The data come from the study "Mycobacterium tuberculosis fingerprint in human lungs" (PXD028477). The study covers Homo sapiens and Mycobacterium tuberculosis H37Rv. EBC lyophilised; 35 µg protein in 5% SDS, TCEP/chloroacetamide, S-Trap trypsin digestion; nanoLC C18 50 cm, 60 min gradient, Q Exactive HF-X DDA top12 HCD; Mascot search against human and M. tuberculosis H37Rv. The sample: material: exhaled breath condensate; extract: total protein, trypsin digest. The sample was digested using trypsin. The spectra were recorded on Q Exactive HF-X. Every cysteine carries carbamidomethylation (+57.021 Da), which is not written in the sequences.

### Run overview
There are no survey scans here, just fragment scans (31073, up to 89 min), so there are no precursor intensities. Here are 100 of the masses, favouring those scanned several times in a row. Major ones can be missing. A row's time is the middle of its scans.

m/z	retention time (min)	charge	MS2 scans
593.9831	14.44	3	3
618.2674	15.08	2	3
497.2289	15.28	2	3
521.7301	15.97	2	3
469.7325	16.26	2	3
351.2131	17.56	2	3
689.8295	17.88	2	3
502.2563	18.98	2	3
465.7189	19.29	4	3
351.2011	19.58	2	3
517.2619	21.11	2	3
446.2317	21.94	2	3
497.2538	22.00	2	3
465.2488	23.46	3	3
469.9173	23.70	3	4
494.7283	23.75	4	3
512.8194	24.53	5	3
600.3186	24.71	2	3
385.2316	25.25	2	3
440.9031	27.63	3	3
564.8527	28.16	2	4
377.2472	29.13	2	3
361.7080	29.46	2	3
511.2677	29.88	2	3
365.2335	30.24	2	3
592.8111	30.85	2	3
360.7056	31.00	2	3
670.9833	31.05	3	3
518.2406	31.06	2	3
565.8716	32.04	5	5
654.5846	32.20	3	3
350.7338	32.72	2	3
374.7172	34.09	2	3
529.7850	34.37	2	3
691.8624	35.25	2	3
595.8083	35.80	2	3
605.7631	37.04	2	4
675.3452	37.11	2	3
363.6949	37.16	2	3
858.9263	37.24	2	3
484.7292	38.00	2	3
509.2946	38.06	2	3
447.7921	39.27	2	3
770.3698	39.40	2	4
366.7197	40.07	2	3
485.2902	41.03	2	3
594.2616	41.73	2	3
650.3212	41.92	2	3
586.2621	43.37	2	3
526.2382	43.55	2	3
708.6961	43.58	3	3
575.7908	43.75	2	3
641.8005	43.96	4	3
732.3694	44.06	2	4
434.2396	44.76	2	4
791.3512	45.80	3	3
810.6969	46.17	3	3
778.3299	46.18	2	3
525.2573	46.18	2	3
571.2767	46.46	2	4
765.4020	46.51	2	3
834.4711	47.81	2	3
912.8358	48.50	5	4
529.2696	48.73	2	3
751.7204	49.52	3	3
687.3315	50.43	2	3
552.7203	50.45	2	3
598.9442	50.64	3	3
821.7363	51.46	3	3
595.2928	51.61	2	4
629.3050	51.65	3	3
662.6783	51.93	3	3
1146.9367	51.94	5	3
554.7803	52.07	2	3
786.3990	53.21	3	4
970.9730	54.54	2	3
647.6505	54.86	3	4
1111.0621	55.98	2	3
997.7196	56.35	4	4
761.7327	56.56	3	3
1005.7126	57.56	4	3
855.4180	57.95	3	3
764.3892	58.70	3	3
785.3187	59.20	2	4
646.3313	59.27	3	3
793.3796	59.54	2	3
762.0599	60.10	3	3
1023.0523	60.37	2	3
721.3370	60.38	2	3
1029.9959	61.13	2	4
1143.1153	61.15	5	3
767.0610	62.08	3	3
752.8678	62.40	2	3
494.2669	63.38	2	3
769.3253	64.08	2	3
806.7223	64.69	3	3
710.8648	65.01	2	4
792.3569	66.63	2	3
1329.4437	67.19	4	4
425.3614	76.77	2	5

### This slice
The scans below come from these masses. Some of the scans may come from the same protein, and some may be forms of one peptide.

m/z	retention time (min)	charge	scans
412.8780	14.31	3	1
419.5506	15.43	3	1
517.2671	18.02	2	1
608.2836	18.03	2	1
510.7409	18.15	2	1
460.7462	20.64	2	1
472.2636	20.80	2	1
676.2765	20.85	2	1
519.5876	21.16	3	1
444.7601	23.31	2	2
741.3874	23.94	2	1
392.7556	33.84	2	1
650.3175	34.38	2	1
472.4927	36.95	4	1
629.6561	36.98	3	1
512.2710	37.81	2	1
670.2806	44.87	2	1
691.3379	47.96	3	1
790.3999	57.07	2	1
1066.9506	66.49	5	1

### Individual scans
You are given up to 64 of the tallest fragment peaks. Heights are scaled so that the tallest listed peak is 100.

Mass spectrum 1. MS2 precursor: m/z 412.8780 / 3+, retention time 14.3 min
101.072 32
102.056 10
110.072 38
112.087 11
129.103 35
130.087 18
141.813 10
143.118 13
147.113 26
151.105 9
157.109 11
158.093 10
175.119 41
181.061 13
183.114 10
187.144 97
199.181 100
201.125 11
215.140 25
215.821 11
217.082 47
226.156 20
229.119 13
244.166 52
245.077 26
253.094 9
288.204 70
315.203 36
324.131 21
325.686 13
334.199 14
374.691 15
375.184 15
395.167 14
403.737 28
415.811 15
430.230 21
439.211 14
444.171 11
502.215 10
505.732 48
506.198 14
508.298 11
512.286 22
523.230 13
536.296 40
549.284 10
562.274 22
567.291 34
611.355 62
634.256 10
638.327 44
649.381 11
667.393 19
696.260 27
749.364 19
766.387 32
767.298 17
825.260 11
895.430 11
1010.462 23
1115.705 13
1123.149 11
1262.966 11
Explained peaks:
| m/z | ion |
|---|---|
| 147.113 | y1 |
| 244.166 | y2 |
| 315.203 | y3 |
| 430.230 | y4 |
| 567.291 | y5 |
| 638.327 | y6 |
| 766.387 | y7 |
| 895.430 | y8 |
| 1010.462 | y9 |
| 505.732 | y9++ |
| 562.274 | y10++ |
| 129.103 | y1-H2O |
| 130.087 | y1-NH3 |
| 226.156 | y2-H2O |
| 549.284 | y5-H2O |
| 749.364 | y7-NH3 |
| 374.691 | y7-H2O++ |
| 375.184 | y7-NH3++ |
| 439.211 | y8-H2O++ |
| 199.181 | a2 |
| 324.131 | internal AHD |
| 395.167 | internal AHDA |
| 444.171 | internal DEQA |
| 101.072 | immonium Q |
| 102.056 | immonium E |
| 110.072 | immonium H |
Leading candidate: IIDEQAHDAPK
How sure: 0.99
From: Possible bifunctional enzyme long-chain acyl-CoA synthase and lipase (Rv1683, O33185, Mycobacterium tuberculosis)

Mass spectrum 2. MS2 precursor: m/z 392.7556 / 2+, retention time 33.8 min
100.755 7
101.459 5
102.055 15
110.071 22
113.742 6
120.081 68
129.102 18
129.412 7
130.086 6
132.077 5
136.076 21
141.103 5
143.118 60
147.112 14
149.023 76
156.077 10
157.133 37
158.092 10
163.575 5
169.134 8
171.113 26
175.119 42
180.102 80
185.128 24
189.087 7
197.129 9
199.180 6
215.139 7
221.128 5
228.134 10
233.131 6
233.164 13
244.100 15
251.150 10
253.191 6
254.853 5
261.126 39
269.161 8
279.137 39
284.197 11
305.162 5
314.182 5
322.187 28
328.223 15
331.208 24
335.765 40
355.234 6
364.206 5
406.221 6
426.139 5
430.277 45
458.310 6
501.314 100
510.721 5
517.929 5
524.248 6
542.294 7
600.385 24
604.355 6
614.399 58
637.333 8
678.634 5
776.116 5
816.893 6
Explained peaks:
| m/z | ion |
|---|---|
| 175.119 | y1 |
| 331.208 | y3 |
| 430.277 | y4 |
| 501.314 | y5 |
| 614.399 | y6 |
| 171.113 | b2 |
| 284.197 | b3 |
| 355.234 | b4 |
| 158.092 | y1-NH3 |
| 314.182 | y3-NH3 |
| 143.118 | a2 |
| 228.134 | internal AVG |
Leading candidate: GLIAVGVR
How sure: 0.80
From: Possible bifunctional enzyme long-chain acyl-CoA synthase and lipase (Rv1683, O33185, Mycobacterium tuberculosis), if the peptide is right

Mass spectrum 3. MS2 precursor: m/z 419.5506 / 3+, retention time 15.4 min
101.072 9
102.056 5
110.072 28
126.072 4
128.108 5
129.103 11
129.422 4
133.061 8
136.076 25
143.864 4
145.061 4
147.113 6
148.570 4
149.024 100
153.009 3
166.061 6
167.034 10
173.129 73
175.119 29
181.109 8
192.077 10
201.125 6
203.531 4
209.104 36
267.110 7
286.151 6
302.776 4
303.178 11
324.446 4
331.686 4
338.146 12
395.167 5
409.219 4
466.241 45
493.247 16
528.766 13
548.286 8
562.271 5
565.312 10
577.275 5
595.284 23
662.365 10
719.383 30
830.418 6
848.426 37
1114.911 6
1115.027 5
Explained peaks:
| m/z | ion |
|---|---|
| 175.119 | y1 |
| 303.178 | y2 |
| 466.241 | y3 |
| 565.312 | y4 |
| 662.365 | y5 |
| 331.686 | y5++ |
| 719.383 | y6 |
| 848.426 | y7 |
| 493.247 | y8++ |
| 528.766 | y9++ |
| 201.125 | b2 |
| 409.219 | b4 |
| 595.284 | b6 |
| 286.151 | y2-NH3 |
| 548.286 | y4-NH3 |
| 830.418 | y7-H2O |
| 577.275 | b6-H2O |
| 173.129 | a2 |
| 181.109 | internal AH-CO |
| 209.104 | internal AH |
| 267.110 | internal HE |
| 338.146 | internal AHE |
| 395.167 | internal AHEG |
| 101.072 | immonium Q |
| 102.056 | immonium E |
| 110.072 | immonium H |
| 136.076 | immonium Y |
Leading candidate: TVAHEGPVYQR
How sure: 0.99
From: Phosphoribosylformylglycinamidine synthase subunit PurL (purL, P9WHL7, Mycobacterium tuberculosis)

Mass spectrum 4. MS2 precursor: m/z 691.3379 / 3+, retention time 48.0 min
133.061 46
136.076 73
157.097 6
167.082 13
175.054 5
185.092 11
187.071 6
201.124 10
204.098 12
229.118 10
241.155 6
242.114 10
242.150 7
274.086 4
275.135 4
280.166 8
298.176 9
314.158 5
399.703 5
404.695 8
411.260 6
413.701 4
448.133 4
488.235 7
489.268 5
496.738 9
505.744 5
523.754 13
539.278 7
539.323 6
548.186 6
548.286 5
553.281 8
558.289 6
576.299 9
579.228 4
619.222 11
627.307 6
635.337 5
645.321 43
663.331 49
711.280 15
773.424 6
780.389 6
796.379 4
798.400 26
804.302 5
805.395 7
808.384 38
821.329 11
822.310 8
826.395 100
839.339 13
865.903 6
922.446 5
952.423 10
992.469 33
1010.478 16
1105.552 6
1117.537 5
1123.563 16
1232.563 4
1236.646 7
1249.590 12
Explained peaks:
| m/z | ion |
|---|---|
| 627.307 | y10++ |
| 865.903 | y15++ |
| 922.446 | y16++ |
| 229.118 | b2 |
| 201.124 | a2 |
| 136.076 | immonium Y |
Leading candidate: VELGAYDAEHDLILENDR
How sure: 0.60
From: Possible bifunctional enzyme long-chain acyl-CoA synthase and lipase (Rv1683, O33185, Mycobacterium tuberculosis), if the peptide is right

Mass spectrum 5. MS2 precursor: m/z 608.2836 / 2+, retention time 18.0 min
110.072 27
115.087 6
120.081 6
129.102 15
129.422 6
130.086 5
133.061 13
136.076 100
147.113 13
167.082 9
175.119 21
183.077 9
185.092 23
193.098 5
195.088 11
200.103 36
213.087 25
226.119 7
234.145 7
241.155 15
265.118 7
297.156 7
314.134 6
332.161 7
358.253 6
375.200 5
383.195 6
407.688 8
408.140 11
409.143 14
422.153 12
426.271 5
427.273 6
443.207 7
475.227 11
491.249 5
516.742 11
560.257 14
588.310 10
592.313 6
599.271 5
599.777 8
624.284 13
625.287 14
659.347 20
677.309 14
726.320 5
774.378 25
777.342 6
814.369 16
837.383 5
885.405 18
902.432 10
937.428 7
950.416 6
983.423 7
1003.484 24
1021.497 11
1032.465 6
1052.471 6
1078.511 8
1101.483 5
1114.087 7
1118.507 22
Explained peaks:
| m/z | ion |
|---|---|
| 175.119 | y1 |
| 475.227 | y4 |
| 588.310 | y5 |
| 659.347 | y6 |
| 774.378 | y7 |
| 902.432 | y8 |
| 1003.484 | y9 |
| 1118.507 | y10 |
| 213.087 | b2 |
| 314.134 | b3 |
| 885.405 | y8-NH3 |
| 443.207 | y8-NH3++ |
| 1101.483 | y10-NH3 |
| 185.092 | a2 |
Leading candidate: PDTQDALNADR
How sure: 0.99
From: Phosphoribosylformylglycinamidine synthase subunit PurL (purL, P9WHL7, Mycobacterium tuberculosis)

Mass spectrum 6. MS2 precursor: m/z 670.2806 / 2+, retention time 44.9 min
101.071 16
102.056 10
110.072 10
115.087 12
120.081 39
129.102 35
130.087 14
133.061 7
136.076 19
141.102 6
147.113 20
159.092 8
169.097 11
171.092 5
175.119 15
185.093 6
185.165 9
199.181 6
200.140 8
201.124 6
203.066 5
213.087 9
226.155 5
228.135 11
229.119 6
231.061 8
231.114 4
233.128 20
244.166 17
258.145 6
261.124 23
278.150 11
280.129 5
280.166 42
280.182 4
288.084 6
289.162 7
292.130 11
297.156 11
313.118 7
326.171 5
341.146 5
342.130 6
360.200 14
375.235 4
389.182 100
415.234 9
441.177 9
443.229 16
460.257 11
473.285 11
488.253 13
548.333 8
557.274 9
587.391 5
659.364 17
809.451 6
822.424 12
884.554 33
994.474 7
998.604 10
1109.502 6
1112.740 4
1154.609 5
Explained peaks:
| m/z | ion |
|---|---|
| 175.119 | y1 |
| 289.162 | y3 |
| 360.200 | y4 |
| 473.285 | y5 |
| 659.364 | y6 |
| 822.424 | y7 |
| 994.474 | y9 |
| 1109.502 | y10 |
| 231.061 | b2 |
| 203.066 | a2 |
| 136.076 | immonium Y |
| 159.092 | immonium W |
Leading candidate: DDDGDYWLAGGR
How sure: 0.99
From: Possible bifunctional enzyme long-chain acyl-CoA synthase and lipase (Rv1683, O33185, Mycobacterium tuberculosis)
Probable second peptide in the scan: DPENPTVVLTVR, 2+, precursor 670.36. Ions: b2 213.087, b3 342.130, y3 375.235, y5 587.391, y8 884.554, y9 998.604

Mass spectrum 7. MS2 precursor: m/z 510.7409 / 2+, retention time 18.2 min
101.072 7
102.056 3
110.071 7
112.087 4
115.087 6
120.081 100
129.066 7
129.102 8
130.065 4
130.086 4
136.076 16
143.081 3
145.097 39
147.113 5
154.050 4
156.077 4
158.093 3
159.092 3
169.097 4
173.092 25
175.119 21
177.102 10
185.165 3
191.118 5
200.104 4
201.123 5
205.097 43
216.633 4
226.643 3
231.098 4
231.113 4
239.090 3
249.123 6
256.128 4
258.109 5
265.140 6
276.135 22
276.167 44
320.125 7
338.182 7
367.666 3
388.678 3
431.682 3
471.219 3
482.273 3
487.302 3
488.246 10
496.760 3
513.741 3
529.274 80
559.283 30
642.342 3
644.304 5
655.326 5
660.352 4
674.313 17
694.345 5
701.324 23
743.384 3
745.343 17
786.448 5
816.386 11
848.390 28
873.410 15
Explained peaks:
| m/z | ion |
|---|---|
| 175.119 | y1 |
| 276.167 | y2 |
| 488.246 | y4 |
| 559.283 | y5 |
| 674.313 | y6 |
| 745.343 | y7 |
| 816.386 | y8 |
| 873.410 | y9 |
| 205.097 | b2 |
| 276.135 | b3 |
| 158.093 | y1-NH3 |
| 471.219 | y4-NH3 |
| 177.102 | a2 |
| 101.072 | internal GA-CO |
| 115.087 | internal AA-CO |
| 129.066 | internal GA |
| 143.081 | internal AA |
| 169.097 | internal AP |
| 200.104 | internal GAA |
| 258.109 | internal AAD |
| 112.087 | immonium R-NH3 |
| 120.081 | immonium F |
Leading candidate: FGAADAPDTR
How sure: 0.99
From: Phosphoribosylformylglycinamidine synthase subunit PurL (purL, P9WHL7, Mycobacterium tuberculosis)

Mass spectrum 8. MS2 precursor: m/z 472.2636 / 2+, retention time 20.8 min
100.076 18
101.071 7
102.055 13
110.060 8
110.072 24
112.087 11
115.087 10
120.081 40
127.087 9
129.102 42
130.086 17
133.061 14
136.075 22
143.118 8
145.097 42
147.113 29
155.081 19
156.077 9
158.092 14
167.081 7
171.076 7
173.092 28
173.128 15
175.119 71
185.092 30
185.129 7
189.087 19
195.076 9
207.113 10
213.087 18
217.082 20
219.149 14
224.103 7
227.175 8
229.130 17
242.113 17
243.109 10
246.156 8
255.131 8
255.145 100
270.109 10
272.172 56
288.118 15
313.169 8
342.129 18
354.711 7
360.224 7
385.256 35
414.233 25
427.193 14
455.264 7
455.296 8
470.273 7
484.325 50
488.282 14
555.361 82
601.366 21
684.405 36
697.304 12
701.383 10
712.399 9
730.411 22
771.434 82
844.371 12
Explained peaks:
| m/z | ion |
|---|---|
| 175.119 | y1 |
| 272.172 | y2 |
| 385.256 | y3 |
| 484.325 | y4 |
| 555.361 | y5 |
| 684.405 | y6 |
| 771.434 | y7 |
| 173.092 | b2 |
| 158.092 | y1-NH3 |
| 255.145 | y2-NH3 |
| 155.081 | b2-H2O |
| 242.113 | b3-H2O |
| 145.097 | a2 |
| 171.076 | internal TS-H2O |
| 189.087 | internal TS |
| 217.082 | internal SE |
| 270.109 | internal SEA-H2O |
| 288.118 | internal SEA |
| 102.055 | immonium E |
| 112.087 | immonium R-NH3 |
Leading candidate: ATSEAVLPR
How sure: 0.99
From: Phosphoribosylformylglycinamidine synthase subunit PurL (purL, P9WHL7, Mycobacterium tuberculosis)

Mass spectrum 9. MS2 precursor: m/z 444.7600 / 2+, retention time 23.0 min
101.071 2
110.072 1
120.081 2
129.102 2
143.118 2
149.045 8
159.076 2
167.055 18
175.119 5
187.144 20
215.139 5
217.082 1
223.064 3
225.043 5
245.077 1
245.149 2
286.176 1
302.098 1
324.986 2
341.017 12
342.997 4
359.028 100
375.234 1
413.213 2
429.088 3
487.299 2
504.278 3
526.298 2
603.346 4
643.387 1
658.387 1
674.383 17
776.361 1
Explained peaks:
| m/z | ion |
|---|---|
| 175.119 | y1 |
| 375.234 | y3 |
| 504.278 | y4 |
| 603.346 | y5 |
| 674.383 | y6 |
| 215.139 | b2 |
| 286.176 | b3 |
| 187.144 | a2 |
Leading candidate: TLAVETVR
How sure: 0.99
From: Possible bifunctional enzyme long-chain acyl-CoA synthase and lipase (Rv1683, O33185, Mycobacterium tuberculosis)

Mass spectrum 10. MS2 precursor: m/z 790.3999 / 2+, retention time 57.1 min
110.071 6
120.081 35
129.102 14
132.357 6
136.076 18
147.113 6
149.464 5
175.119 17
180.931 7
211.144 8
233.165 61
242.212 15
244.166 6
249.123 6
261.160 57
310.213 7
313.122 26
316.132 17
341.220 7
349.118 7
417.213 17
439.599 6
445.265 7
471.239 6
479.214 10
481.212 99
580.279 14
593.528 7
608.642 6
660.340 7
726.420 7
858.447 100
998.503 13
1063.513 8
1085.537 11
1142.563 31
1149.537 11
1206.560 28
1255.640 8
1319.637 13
Explained peaks:
| m/z | ion |
|---|---|
| 175.119 | y1 |
| 660.340 | y5 |
| 858.447 | y7 |
| 1149.537 | y10 |
| 1206.560 | y11 |
| 1319.637 | y12 |
| 261.160 | b2 |
| 998.503 | y9-CH4SO |
| 1085.537 | y10-CH4SO |
| 1142.563 | y11-CH4SO |
| 1255.640 | y12-CH4SO |
| 233.165 | a2 |
| 316.132 | internal WE |
| 349.118 | internal GSGM[+15.9949] |
| 120.081 | immonium F |
Leading candidate: LFIGSGM[+15.9949]PTGLWER
How sure: 0.90
From: Possible bifunctional enzyme long-chain acyl-CoA synthase and lipase (Rv1683, O33185, Mycobacterium tuberculosis)

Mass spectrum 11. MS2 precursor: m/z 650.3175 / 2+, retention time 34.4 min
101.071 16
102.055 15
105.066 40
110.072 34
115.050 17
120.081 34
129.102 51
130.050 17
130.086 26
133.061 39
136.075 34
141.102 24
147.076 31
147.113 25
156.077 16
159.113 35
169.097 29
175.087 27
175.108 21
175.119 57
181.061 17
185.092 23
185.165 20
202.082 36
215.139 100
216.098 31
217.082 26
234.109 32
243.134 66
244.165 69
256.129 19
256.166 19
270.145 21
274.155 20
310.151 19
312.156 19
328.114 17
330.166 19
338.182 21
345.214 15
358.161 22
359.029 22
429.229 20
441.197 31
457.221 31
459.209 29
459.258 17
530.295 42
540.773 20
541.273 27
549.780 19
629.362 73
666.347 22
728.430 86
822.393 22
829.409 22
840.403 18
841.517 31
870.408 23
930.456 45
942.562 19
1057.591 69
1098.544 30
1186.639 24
Explained peaks:
| m/z | ion |
|---|---|
| 147.113 | y1 |
| 666.347 | y6 |
| 829.409 | y7 |
| 930.456 | y8 |
| 1098.544 | y10 |
| 549.780 | y10++ |
| 202.082 | b2 |
| 129.102 | y1-H2O |
| 130.086 | y1-NH3 |
| 457.221 | y8-NH3++ |
| 540.773 | y10-H2O++ |
| 120.081 | immonium F |
| 136.075 | immonium Y |
Leading candidate: SNPATYTGVFDK
How sure: 0.90
From: UvrABC system protein A (uvrA, P9WQK7, Mycobacterium tuberculosis)
Probable second peptide in the scan: IEDTLVVAGGTPK, 2+, precursor 650.36. Ions: b2 243.134, y2 244.165, y3 345.214, b3 358.161, b4 459.209, y5 459.258, y6 530.295, y7 629.362, y8 728.430, y9 841.517, y10 942.562, y11 1057.591, y12 1186.639

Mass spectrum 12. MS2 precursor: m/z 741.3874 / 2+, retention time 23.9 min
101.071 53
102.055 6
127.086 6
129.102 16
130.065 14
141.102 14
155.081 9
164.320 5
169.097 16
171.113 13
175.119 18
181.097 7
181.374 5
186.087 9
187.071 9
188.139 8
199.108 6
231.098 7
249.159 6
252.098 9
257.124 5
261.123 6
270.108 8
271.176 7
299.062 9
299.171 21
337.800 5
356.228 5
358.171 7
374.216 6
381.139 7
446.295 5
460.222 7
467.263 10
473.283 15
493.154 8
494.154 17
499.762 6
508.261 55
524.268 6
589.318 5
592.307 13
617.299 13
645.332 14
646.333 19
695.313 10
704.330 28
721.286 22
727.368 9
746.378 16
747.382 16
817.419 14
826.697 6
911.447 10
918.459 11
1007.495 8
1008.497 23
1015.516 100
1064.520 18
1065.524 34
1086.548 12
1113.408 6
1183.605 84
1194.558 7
Explained peaks:
| m/z | ion |
|---|---|
| 175.119 | y1 |
| 374.216 | y3 |
| 617.299 | y6 |
| 704.330 | y7 |
| 817.419 | y8 |
| 918.459 | y9 |
| 1015.516 | y10 |
| 508.261 | y10++ |
| 1086.548 | y11 |
| 1183.605 | y12 |
| 592.307 | y12++ |
| 171.113 | b2 |
| 299.171 | b3 |
| 467.263 | b5 |
| 271.176 | a3 |
| 141.102 | internal PA-CO |
| 169.097 | internal PA |
| 181.097 | internal PT-H2O |
| 186.087 | internal GQ |
| 187.071 | internal GE |
| 199.108 | internal PT |
| 101.071 | immonium Q |
| 102.055 | immonium E |
Leading candidate: LGQPAPTLSGGEAQR
How sure: 0.99
From: UvrABC system protein A (uvrA, P9WQK7, Mycobacterium tuberculosis)

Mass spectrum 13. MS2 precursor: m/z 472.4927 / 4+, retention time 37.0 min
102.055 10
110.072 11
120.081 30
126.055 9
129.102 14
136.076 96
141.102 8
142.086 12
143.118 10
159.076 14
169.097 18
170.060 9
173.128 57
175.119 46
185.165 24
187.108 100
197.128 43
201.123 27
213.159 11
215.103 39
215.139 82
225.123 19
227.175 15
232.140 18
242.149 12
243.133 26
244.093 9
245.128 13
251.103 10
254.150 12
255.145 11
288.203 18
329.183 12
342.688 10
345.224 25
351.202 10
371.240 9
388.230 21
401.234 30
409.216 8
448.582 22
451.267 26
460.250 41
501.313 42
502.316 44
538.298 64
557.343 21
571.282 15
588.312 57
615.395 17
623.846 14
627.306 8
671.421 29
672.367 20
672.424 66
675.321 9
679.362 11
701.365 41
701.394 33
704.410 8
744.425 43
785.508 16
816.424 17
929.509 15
Explained peaks:
| m/z | ion |
|---|---|
| 175.119 | y1 |
| 371.240 | y3 |
| 679.362 | y6 |
| 816.424 | y7 |
| 929.509 | y8 |
| 623.846 | y11++ |
| 672.367 | y12++ |
| 448.582 | y12+++ |
| 215.103 | b2 |
| 187.108 | a2 |
| 110.072 | immonium H |
| 120.081 | immonium F |
Leading candidate: DVVDDPAFVLHGNHPVR
How sure: 0.99
From: Possible bifunctional enzyme long-chain acyl-CoA synthase and lipase (Rv1683, O33185, Mycobacterium tuberculosis)
Probable second peptide in the scan: ASLGIIAAAR, 2+, precursor 471.79. Ions: b2 159.076, b4 329.183, y4 388.230, y5 501.313, y7 671.421

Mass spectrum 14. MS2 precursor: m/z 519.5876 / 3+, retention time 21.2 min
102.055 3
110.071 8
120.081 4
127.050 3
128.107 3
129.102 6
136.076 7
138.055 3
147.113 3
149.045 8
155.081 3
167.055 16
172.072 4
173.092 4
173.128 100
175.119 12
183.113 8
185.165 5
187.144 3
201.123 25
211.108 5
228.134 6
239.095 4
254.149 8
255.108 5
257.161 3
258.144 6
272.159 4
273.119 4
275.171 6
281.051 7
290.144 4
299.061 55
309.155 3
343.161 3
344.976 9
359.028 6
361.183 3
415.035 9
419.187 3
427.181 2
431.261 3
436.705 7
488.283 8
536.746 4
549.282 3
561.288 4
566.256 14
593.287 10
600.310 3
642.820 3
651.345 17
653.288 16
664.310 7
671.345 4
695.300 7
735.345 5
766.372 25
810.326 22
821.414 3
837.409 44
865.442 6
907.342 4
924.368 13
Explained peaks:
| m/z | ion |
|---|---|
| 175.119 | y1 |
| 549.282 | y5 |
| 664.310 | y6 |
| 735.345 | y7 |
| 436.705 | y8++ |
| 536.746 | y10++ |
| 593.287 | y11++ |
| 642.820 | y12++ |
| 172.072 | b2 |
| 273.119 | b3 |
| 600.310 | y6-CH4SO |
| 671.345 | y7-CH4SO |
| 561.288 | y11-CH4SO++ |
| 255.108 | b3-H2O |
| 102.055 | immonium E |
| 110.071 | immonium H |
Leading candidate: GNTVLAEHADGGM[+15.9949]LR
How sure: 0.90
From: Phosphoribosylformylglycinamidine synthase subunit PurL (purL, P9WHL7, Mycobacterium tuberculosis)
Probable second peptide in the scan: LNDEFEDR, 2+, precursor 519.23. Ions: b2 228.134, y2 290.144, b3 343.161, y3 419.187, y4 566.256, y5 695.300, y6 810.326, y7 924.368

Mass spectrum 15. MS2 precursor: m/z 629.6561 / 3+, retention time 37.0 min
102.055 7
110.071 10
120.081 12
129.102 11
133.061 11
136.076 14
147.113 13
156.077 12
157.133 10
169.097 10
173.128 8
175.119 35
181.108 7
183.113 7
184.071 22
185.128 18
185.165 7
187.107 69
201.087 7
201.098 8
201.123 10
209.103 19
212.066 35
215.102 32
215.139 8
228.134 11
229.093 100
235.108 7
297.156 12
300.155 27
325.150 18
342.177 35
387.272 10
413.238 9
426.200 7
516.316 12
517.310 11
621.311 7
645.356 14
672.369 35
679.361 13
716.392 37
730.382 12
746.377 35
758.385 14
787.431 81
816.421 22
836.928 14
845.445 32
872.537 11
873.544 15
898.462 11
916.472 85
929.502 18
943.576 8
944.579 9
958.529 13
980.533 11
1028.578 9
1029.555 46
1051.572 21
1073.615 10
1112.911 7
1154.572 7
Same neutral mass as scan 13, at another charge and at about the same time. The peaks in common include scan 13's b2, y1, y6, y7, y8 and y12++.
Explained peaks:
| m/z | ion |
|---|---|
| 175.119 | y1 |
| 679.361 | y6 |
| 816.421 | y7 |
| 929.502 | y8 |
| 1028.578 | y9 |
| 672.369 | y12++ |
| 836.928 | y15++ |
| 215.102 | b2 |
| 187.107 | a2 |
| 110.071 | immonium H |
| 120.081 | immonium F |
Leading candidate: DVVDDPAFVLHGNHPVR
How sure: 0.90
From: Possible bifunctional enzyme long-chain acyl-CoA synthase and lipase (Rv1683, O33185, Mycobacterium tuberculosis)
Probable second peptide in the scan: NNLEAAEEIVR, 2+, precursor 629.33. Ions: b2 229.093, b3 342.177, y3 387.272, y4 516.316, y5 645.356, y6 716.392, y7 787.431, y8 916.472, y9 1029.555

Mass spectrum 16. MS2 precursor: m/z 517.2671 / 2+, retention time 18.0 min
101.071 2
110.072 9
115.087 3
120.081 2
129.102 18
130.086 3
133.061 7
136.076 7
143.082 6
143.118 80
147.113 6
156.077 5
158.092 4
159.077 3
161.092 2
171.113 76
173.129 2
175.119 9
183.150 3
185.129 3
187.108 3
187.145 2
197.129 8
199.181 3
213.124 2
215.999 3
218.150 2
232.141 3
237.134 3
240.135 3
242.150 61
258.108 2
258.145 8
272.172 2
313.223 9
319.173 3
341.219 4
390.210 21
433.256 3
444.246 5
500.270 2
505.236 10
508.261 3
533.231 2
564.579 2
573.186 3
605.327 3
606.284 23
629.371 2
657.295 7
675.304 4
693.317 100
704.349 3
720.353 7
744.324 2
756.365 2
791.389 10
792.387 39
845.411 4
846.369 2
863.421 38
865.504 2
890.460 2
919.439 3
Explained peaks:
| m/z | ion |
|---|---|
| 175.119 | y1 |
| 232.141 | y2 |
| 319.173 | y3 |
| 390.210 | y4 |
| 505.236 | y5 |
| 606.284 | y6 |
| 693.317 | y7 |
| 792.387 | y8 |
| 863.421 | y9 |
| 171.113 | b2 |
| 242.150 | b3 |
| 341.219 | b4 |
| 158.092 | y1-NH3 |
| 675.304 | y7-H2O |
| 845.411 | y9-H2O |
| 143.118 | a2 |
| 313.223 | a4 |
| 508.261 | precursor-H2O++ |
| 159.077 | internal AS |
| 185.129 | internal IA |
| 187.108 | internal VS |
| 240.135 | internal AVS-H2O |
| 258.145 | internal AVS |
Leading candidate: GIAVSTDASGR
How sure: 0.99
From: Phosphoribosylformylglycinamidine synthase subunit PurL (purL, P9WHL7, Mycobacterium tuberculosis)

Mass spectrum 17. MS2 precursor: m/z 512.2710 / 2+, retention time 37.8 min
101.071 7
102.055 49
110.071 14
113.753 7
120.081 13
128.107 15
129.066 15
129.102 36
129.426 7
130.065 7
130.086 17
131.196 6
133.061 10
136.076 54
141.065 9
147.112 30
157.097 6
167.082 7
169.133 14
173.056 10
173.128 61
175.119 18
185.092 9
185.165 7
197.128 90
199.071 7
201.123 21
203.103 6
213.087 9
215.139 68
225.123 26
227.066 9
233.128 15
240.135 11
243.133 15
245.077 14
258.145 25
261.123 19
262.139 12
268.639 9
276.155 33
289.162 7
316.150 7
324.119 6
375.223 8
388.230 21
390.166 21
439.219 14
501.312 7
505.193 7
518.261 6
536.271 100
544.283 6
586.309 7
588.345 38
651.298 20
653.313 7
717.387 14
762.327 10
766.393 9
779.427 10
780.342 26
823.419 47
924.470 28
Explained peaks:
| m/z | ion |
|---|---|
| 147.112 | y1 |
| 262.139 | y2 |
| 375.223 | y3 |
| 653.313 | y5 |
| 766.393 | y6 |
| 823.419 | y7 |
| 924.470 | y8 |
| 201.123 | b2 |
| 258.145 | b3 |
| 129.102 | y1-H2O |
| 130.086 | y1-NH3 |
| 240.135 | b3-H2O |
| 173.128 | a2 |
| 136.076 | immonium Y |
Leading candidate: VTGLDYLDK
How sure: 0.99
From: UvrABC system protein A (uvrA, P9WQK7, Mycobacterium tuberculosis)

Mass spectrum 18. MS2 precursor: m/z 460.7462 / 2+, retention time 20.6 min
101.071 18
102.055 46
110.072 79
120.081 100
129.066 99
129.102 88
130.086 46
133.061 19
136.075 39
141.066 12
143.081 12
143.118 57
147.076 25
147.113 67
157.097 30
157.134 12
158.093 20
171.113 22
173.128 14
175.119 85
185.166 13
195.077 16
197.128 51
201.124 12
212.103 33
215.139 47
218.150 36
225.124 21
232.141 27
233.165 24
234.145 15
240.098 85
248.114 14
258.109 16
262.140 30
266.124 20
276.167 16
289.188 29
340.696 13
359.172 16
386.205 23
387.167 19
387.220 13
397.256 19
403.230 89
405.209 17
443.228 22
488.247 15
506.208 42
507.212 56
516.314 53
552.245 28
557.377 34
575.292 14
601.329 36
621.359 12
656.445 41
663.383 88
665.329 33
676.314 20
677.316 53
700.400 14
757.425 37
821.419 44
Explained peaks:
| m/z | ion |
|---|---|
| 175.119 | y1 |
| 276.167 | y2 |
| 405.209 | y3 |
| 552.245 | y4 |
| 665.329 | y5 |
| 821.419 | y7 |
| 157.097 | b2 |
| 158.093 | y1-NH3 |
| 488.247 | y4-CH4SO |
| 601.329 | y5-CH4SO |
| 700.400 | y6-CH4SO |
| 757.425 | y7-CH4SO |
| 129.102 | a2 |
| 102.055 | immonium E |
Leading candidate: VGVLM[+15.9949]ETR
How sure: 0.99
From: Possible bifunctional enzyme long-chain acyl-CoA synthase and lipase (Rv1683, O33185, Mycobacterium tuberculosis)

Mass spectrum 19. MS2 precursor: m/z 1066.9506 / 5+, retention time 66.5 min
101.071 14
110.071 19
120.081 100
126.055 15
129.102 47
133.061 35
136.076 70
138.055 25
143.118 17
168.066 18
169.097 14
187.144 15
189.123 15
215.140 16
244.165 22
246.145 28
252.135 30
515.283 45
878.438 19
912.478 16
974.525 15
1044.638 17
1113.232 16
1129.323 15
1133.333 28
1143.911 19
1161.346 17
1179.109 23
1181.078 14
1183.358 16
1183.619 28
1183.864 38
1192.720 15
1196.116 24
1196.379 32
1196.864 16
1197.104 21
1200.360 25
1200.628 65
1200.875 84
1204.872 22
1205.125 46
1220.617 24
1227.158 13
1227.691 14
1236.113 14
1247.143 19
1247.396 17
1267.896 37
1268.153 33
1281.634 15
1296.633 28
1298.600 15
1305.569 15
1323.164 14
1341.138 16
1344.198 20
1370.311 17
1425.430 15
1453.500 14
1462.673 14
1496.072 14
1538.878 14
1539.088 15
Explained peaks: none
Leading candidate: unidentified

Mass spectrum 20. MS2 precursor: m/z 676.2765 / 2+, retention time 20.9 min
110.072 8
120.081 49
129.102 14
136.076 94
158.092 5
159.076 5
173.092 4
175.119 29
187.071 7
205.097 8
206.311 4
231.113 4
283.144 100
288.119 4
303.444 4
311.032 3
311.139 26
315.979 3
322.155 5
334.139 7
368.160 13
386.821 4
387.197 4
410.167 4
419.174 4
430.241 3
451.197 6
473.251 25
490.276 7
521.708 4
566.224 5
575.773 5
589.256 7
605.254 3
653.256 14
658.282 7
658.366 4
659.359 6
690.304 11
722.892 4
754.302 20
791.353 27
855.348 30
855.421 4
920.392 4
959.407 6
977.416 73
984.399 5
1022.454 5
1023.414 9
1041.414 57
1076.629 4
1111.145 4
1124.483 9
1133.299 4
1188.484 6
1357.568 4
Explained peaks:
| m/z | ion |
|---|---|
| 175.119 | y1 |
| 322.155 | y2 |
| 451.197 | y3 |
| 566.224 | y4 |
| 653.256 | y5 |
| 754.302 | y6 |
| 855.348 | y7 |
| 984.399 | y8 |
| 1041.414 | y9 |
| 1188.484 | y10 |
| 311.139 | b2 |
| 368.160 | b3 |
| 158.092 | y1-NH3 |
| 387.197 | y3-CH4SO |
| 589.256 | y5-CH4SO |
| 690.304 | y6-CH4SO |
| 791.353 | y7-CH4SO |
| 419.174 | y7-H2O++ |
| 920.392 | y8-CH4SO |
| 977.416 | y9-CH4SO |
| 1023.414 | y9-H2O |
| 1124.483 | y10-CH4SO |
| 283.144 | a2 |
| 159.076 | internal GE-CO |
| 187.071 | internal GE |
| 205.097 | internal FG |
| 288.119 | internal GET |
| 334.139 | internal FGE |
| 120.081 | immonium F |
| 136.076 | immonium Y |
Leading candidate: YFGETTSDEM[+15.9949]R
How sure: 0.99
From: Phosphoribosylformylglycinamidine synthase subunit PurL (purL, P9WHL7, Mycobacterium tuberculosis)

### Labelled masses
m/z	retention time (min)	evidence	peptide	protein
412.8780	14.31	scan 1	IIDEQAHDAPK	Possible bifunctional enzyme long-chain acyl-CoA synthase and lipase (O33185)
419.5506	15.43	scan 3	TVAHEGPVYQR	purL
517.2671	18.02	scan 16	GIAVSTDASGR	purL
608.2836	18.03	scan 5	PDTQDALNADR	purL
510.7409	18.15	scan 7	FGAADAPDTR	purL
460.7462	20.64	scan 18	VGVLM[+15.9949]ETR	Possible bifunctional enzyme long-chain acyl-CoA synthase and lipase (O33185)
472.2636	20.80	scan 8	ATSEAVLPR	purL
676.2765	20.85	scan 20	YFGETTSDEM[+15.9949]R	purL
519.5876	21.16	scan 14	GNTVLAEHADGGM[+15.9949]LR	purL
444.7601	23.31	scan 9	TLAVETVR	Possible bifunctional enzyme long-chain acyl-CoA synthase and lipase (O33185)
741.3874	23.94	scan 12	LGQPAPTLSGGEAQR	uvrA
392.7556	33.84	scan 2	GLIAVGVR (uncertain)	Possible bifunctional enzyme long-chain acyl-CoA synthase and lipase (O33185), if the peptide is right
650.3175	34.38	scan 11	SNPATYTGVFDK	uvrA
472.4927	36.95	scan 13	DVVDDPAFVLHGNHPVR	Possible bifunctional enzyme long-chain acyl-CoA synthase and lipase (O33185)
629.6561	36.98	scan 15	DVVDDPAFVLHGNHPVR	Possible bifunctional enzyme long-chain acyl-CoA synthase and lipase (O33185)
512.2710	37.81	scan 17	VTGLDYLDK	uvrA
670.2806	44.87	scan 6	DDDGDYWLAGGR	Possible bifunctional enzyme long-chain acyl-CoA synthase and lipase (O33185)
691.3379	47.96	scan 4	VELGAYDAEHDLILENDR (uncertain)	Possible bifunctional enzyme long-chain acyl-CoA synthase and lipase (O33185), if the peptide is right
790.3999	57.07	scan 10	LFIGSGM[+15.9949]PTGLWER	Possible bifunctional enzyme long-chain acyl-CoA synthase and lipase (O33185)
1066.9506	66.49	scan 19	not assigned	-

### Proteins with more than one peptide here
- Scans 1, 6, 9, 10, 13, 15 and 18: 6 peptides of Possible bifunctional enzyme long-chain acyl-CoA synthase and lipase (Rv1683, O33185, Mycobacterium tuberculosis). These scans cover residues 424-431, 453-463, 501-508, 712-742 and 852-863 of its 999 residues. Scans 2 and 4 may belong here too.
- Scans 3, 5, 7, 8, 14, 16 and 20: 7 peptides of Phosphoribosylformylglycinamidine synthase subunit PurL (purL, P9WHL7, Mycobacterium tuberculosis). These scans cover residues 78-88, 156-165, 392-402, 407-417, 459-473, 481-491 and 755-763 of its 766 residues.
- Scans 11, 12 and 17: 3 peptides of UvrABC system protein A (uvrA, P9WQK7, Mycobacterium tuberculosis). These scans cover residues 689-697, 712-723 and 836-850 of its 972 residues.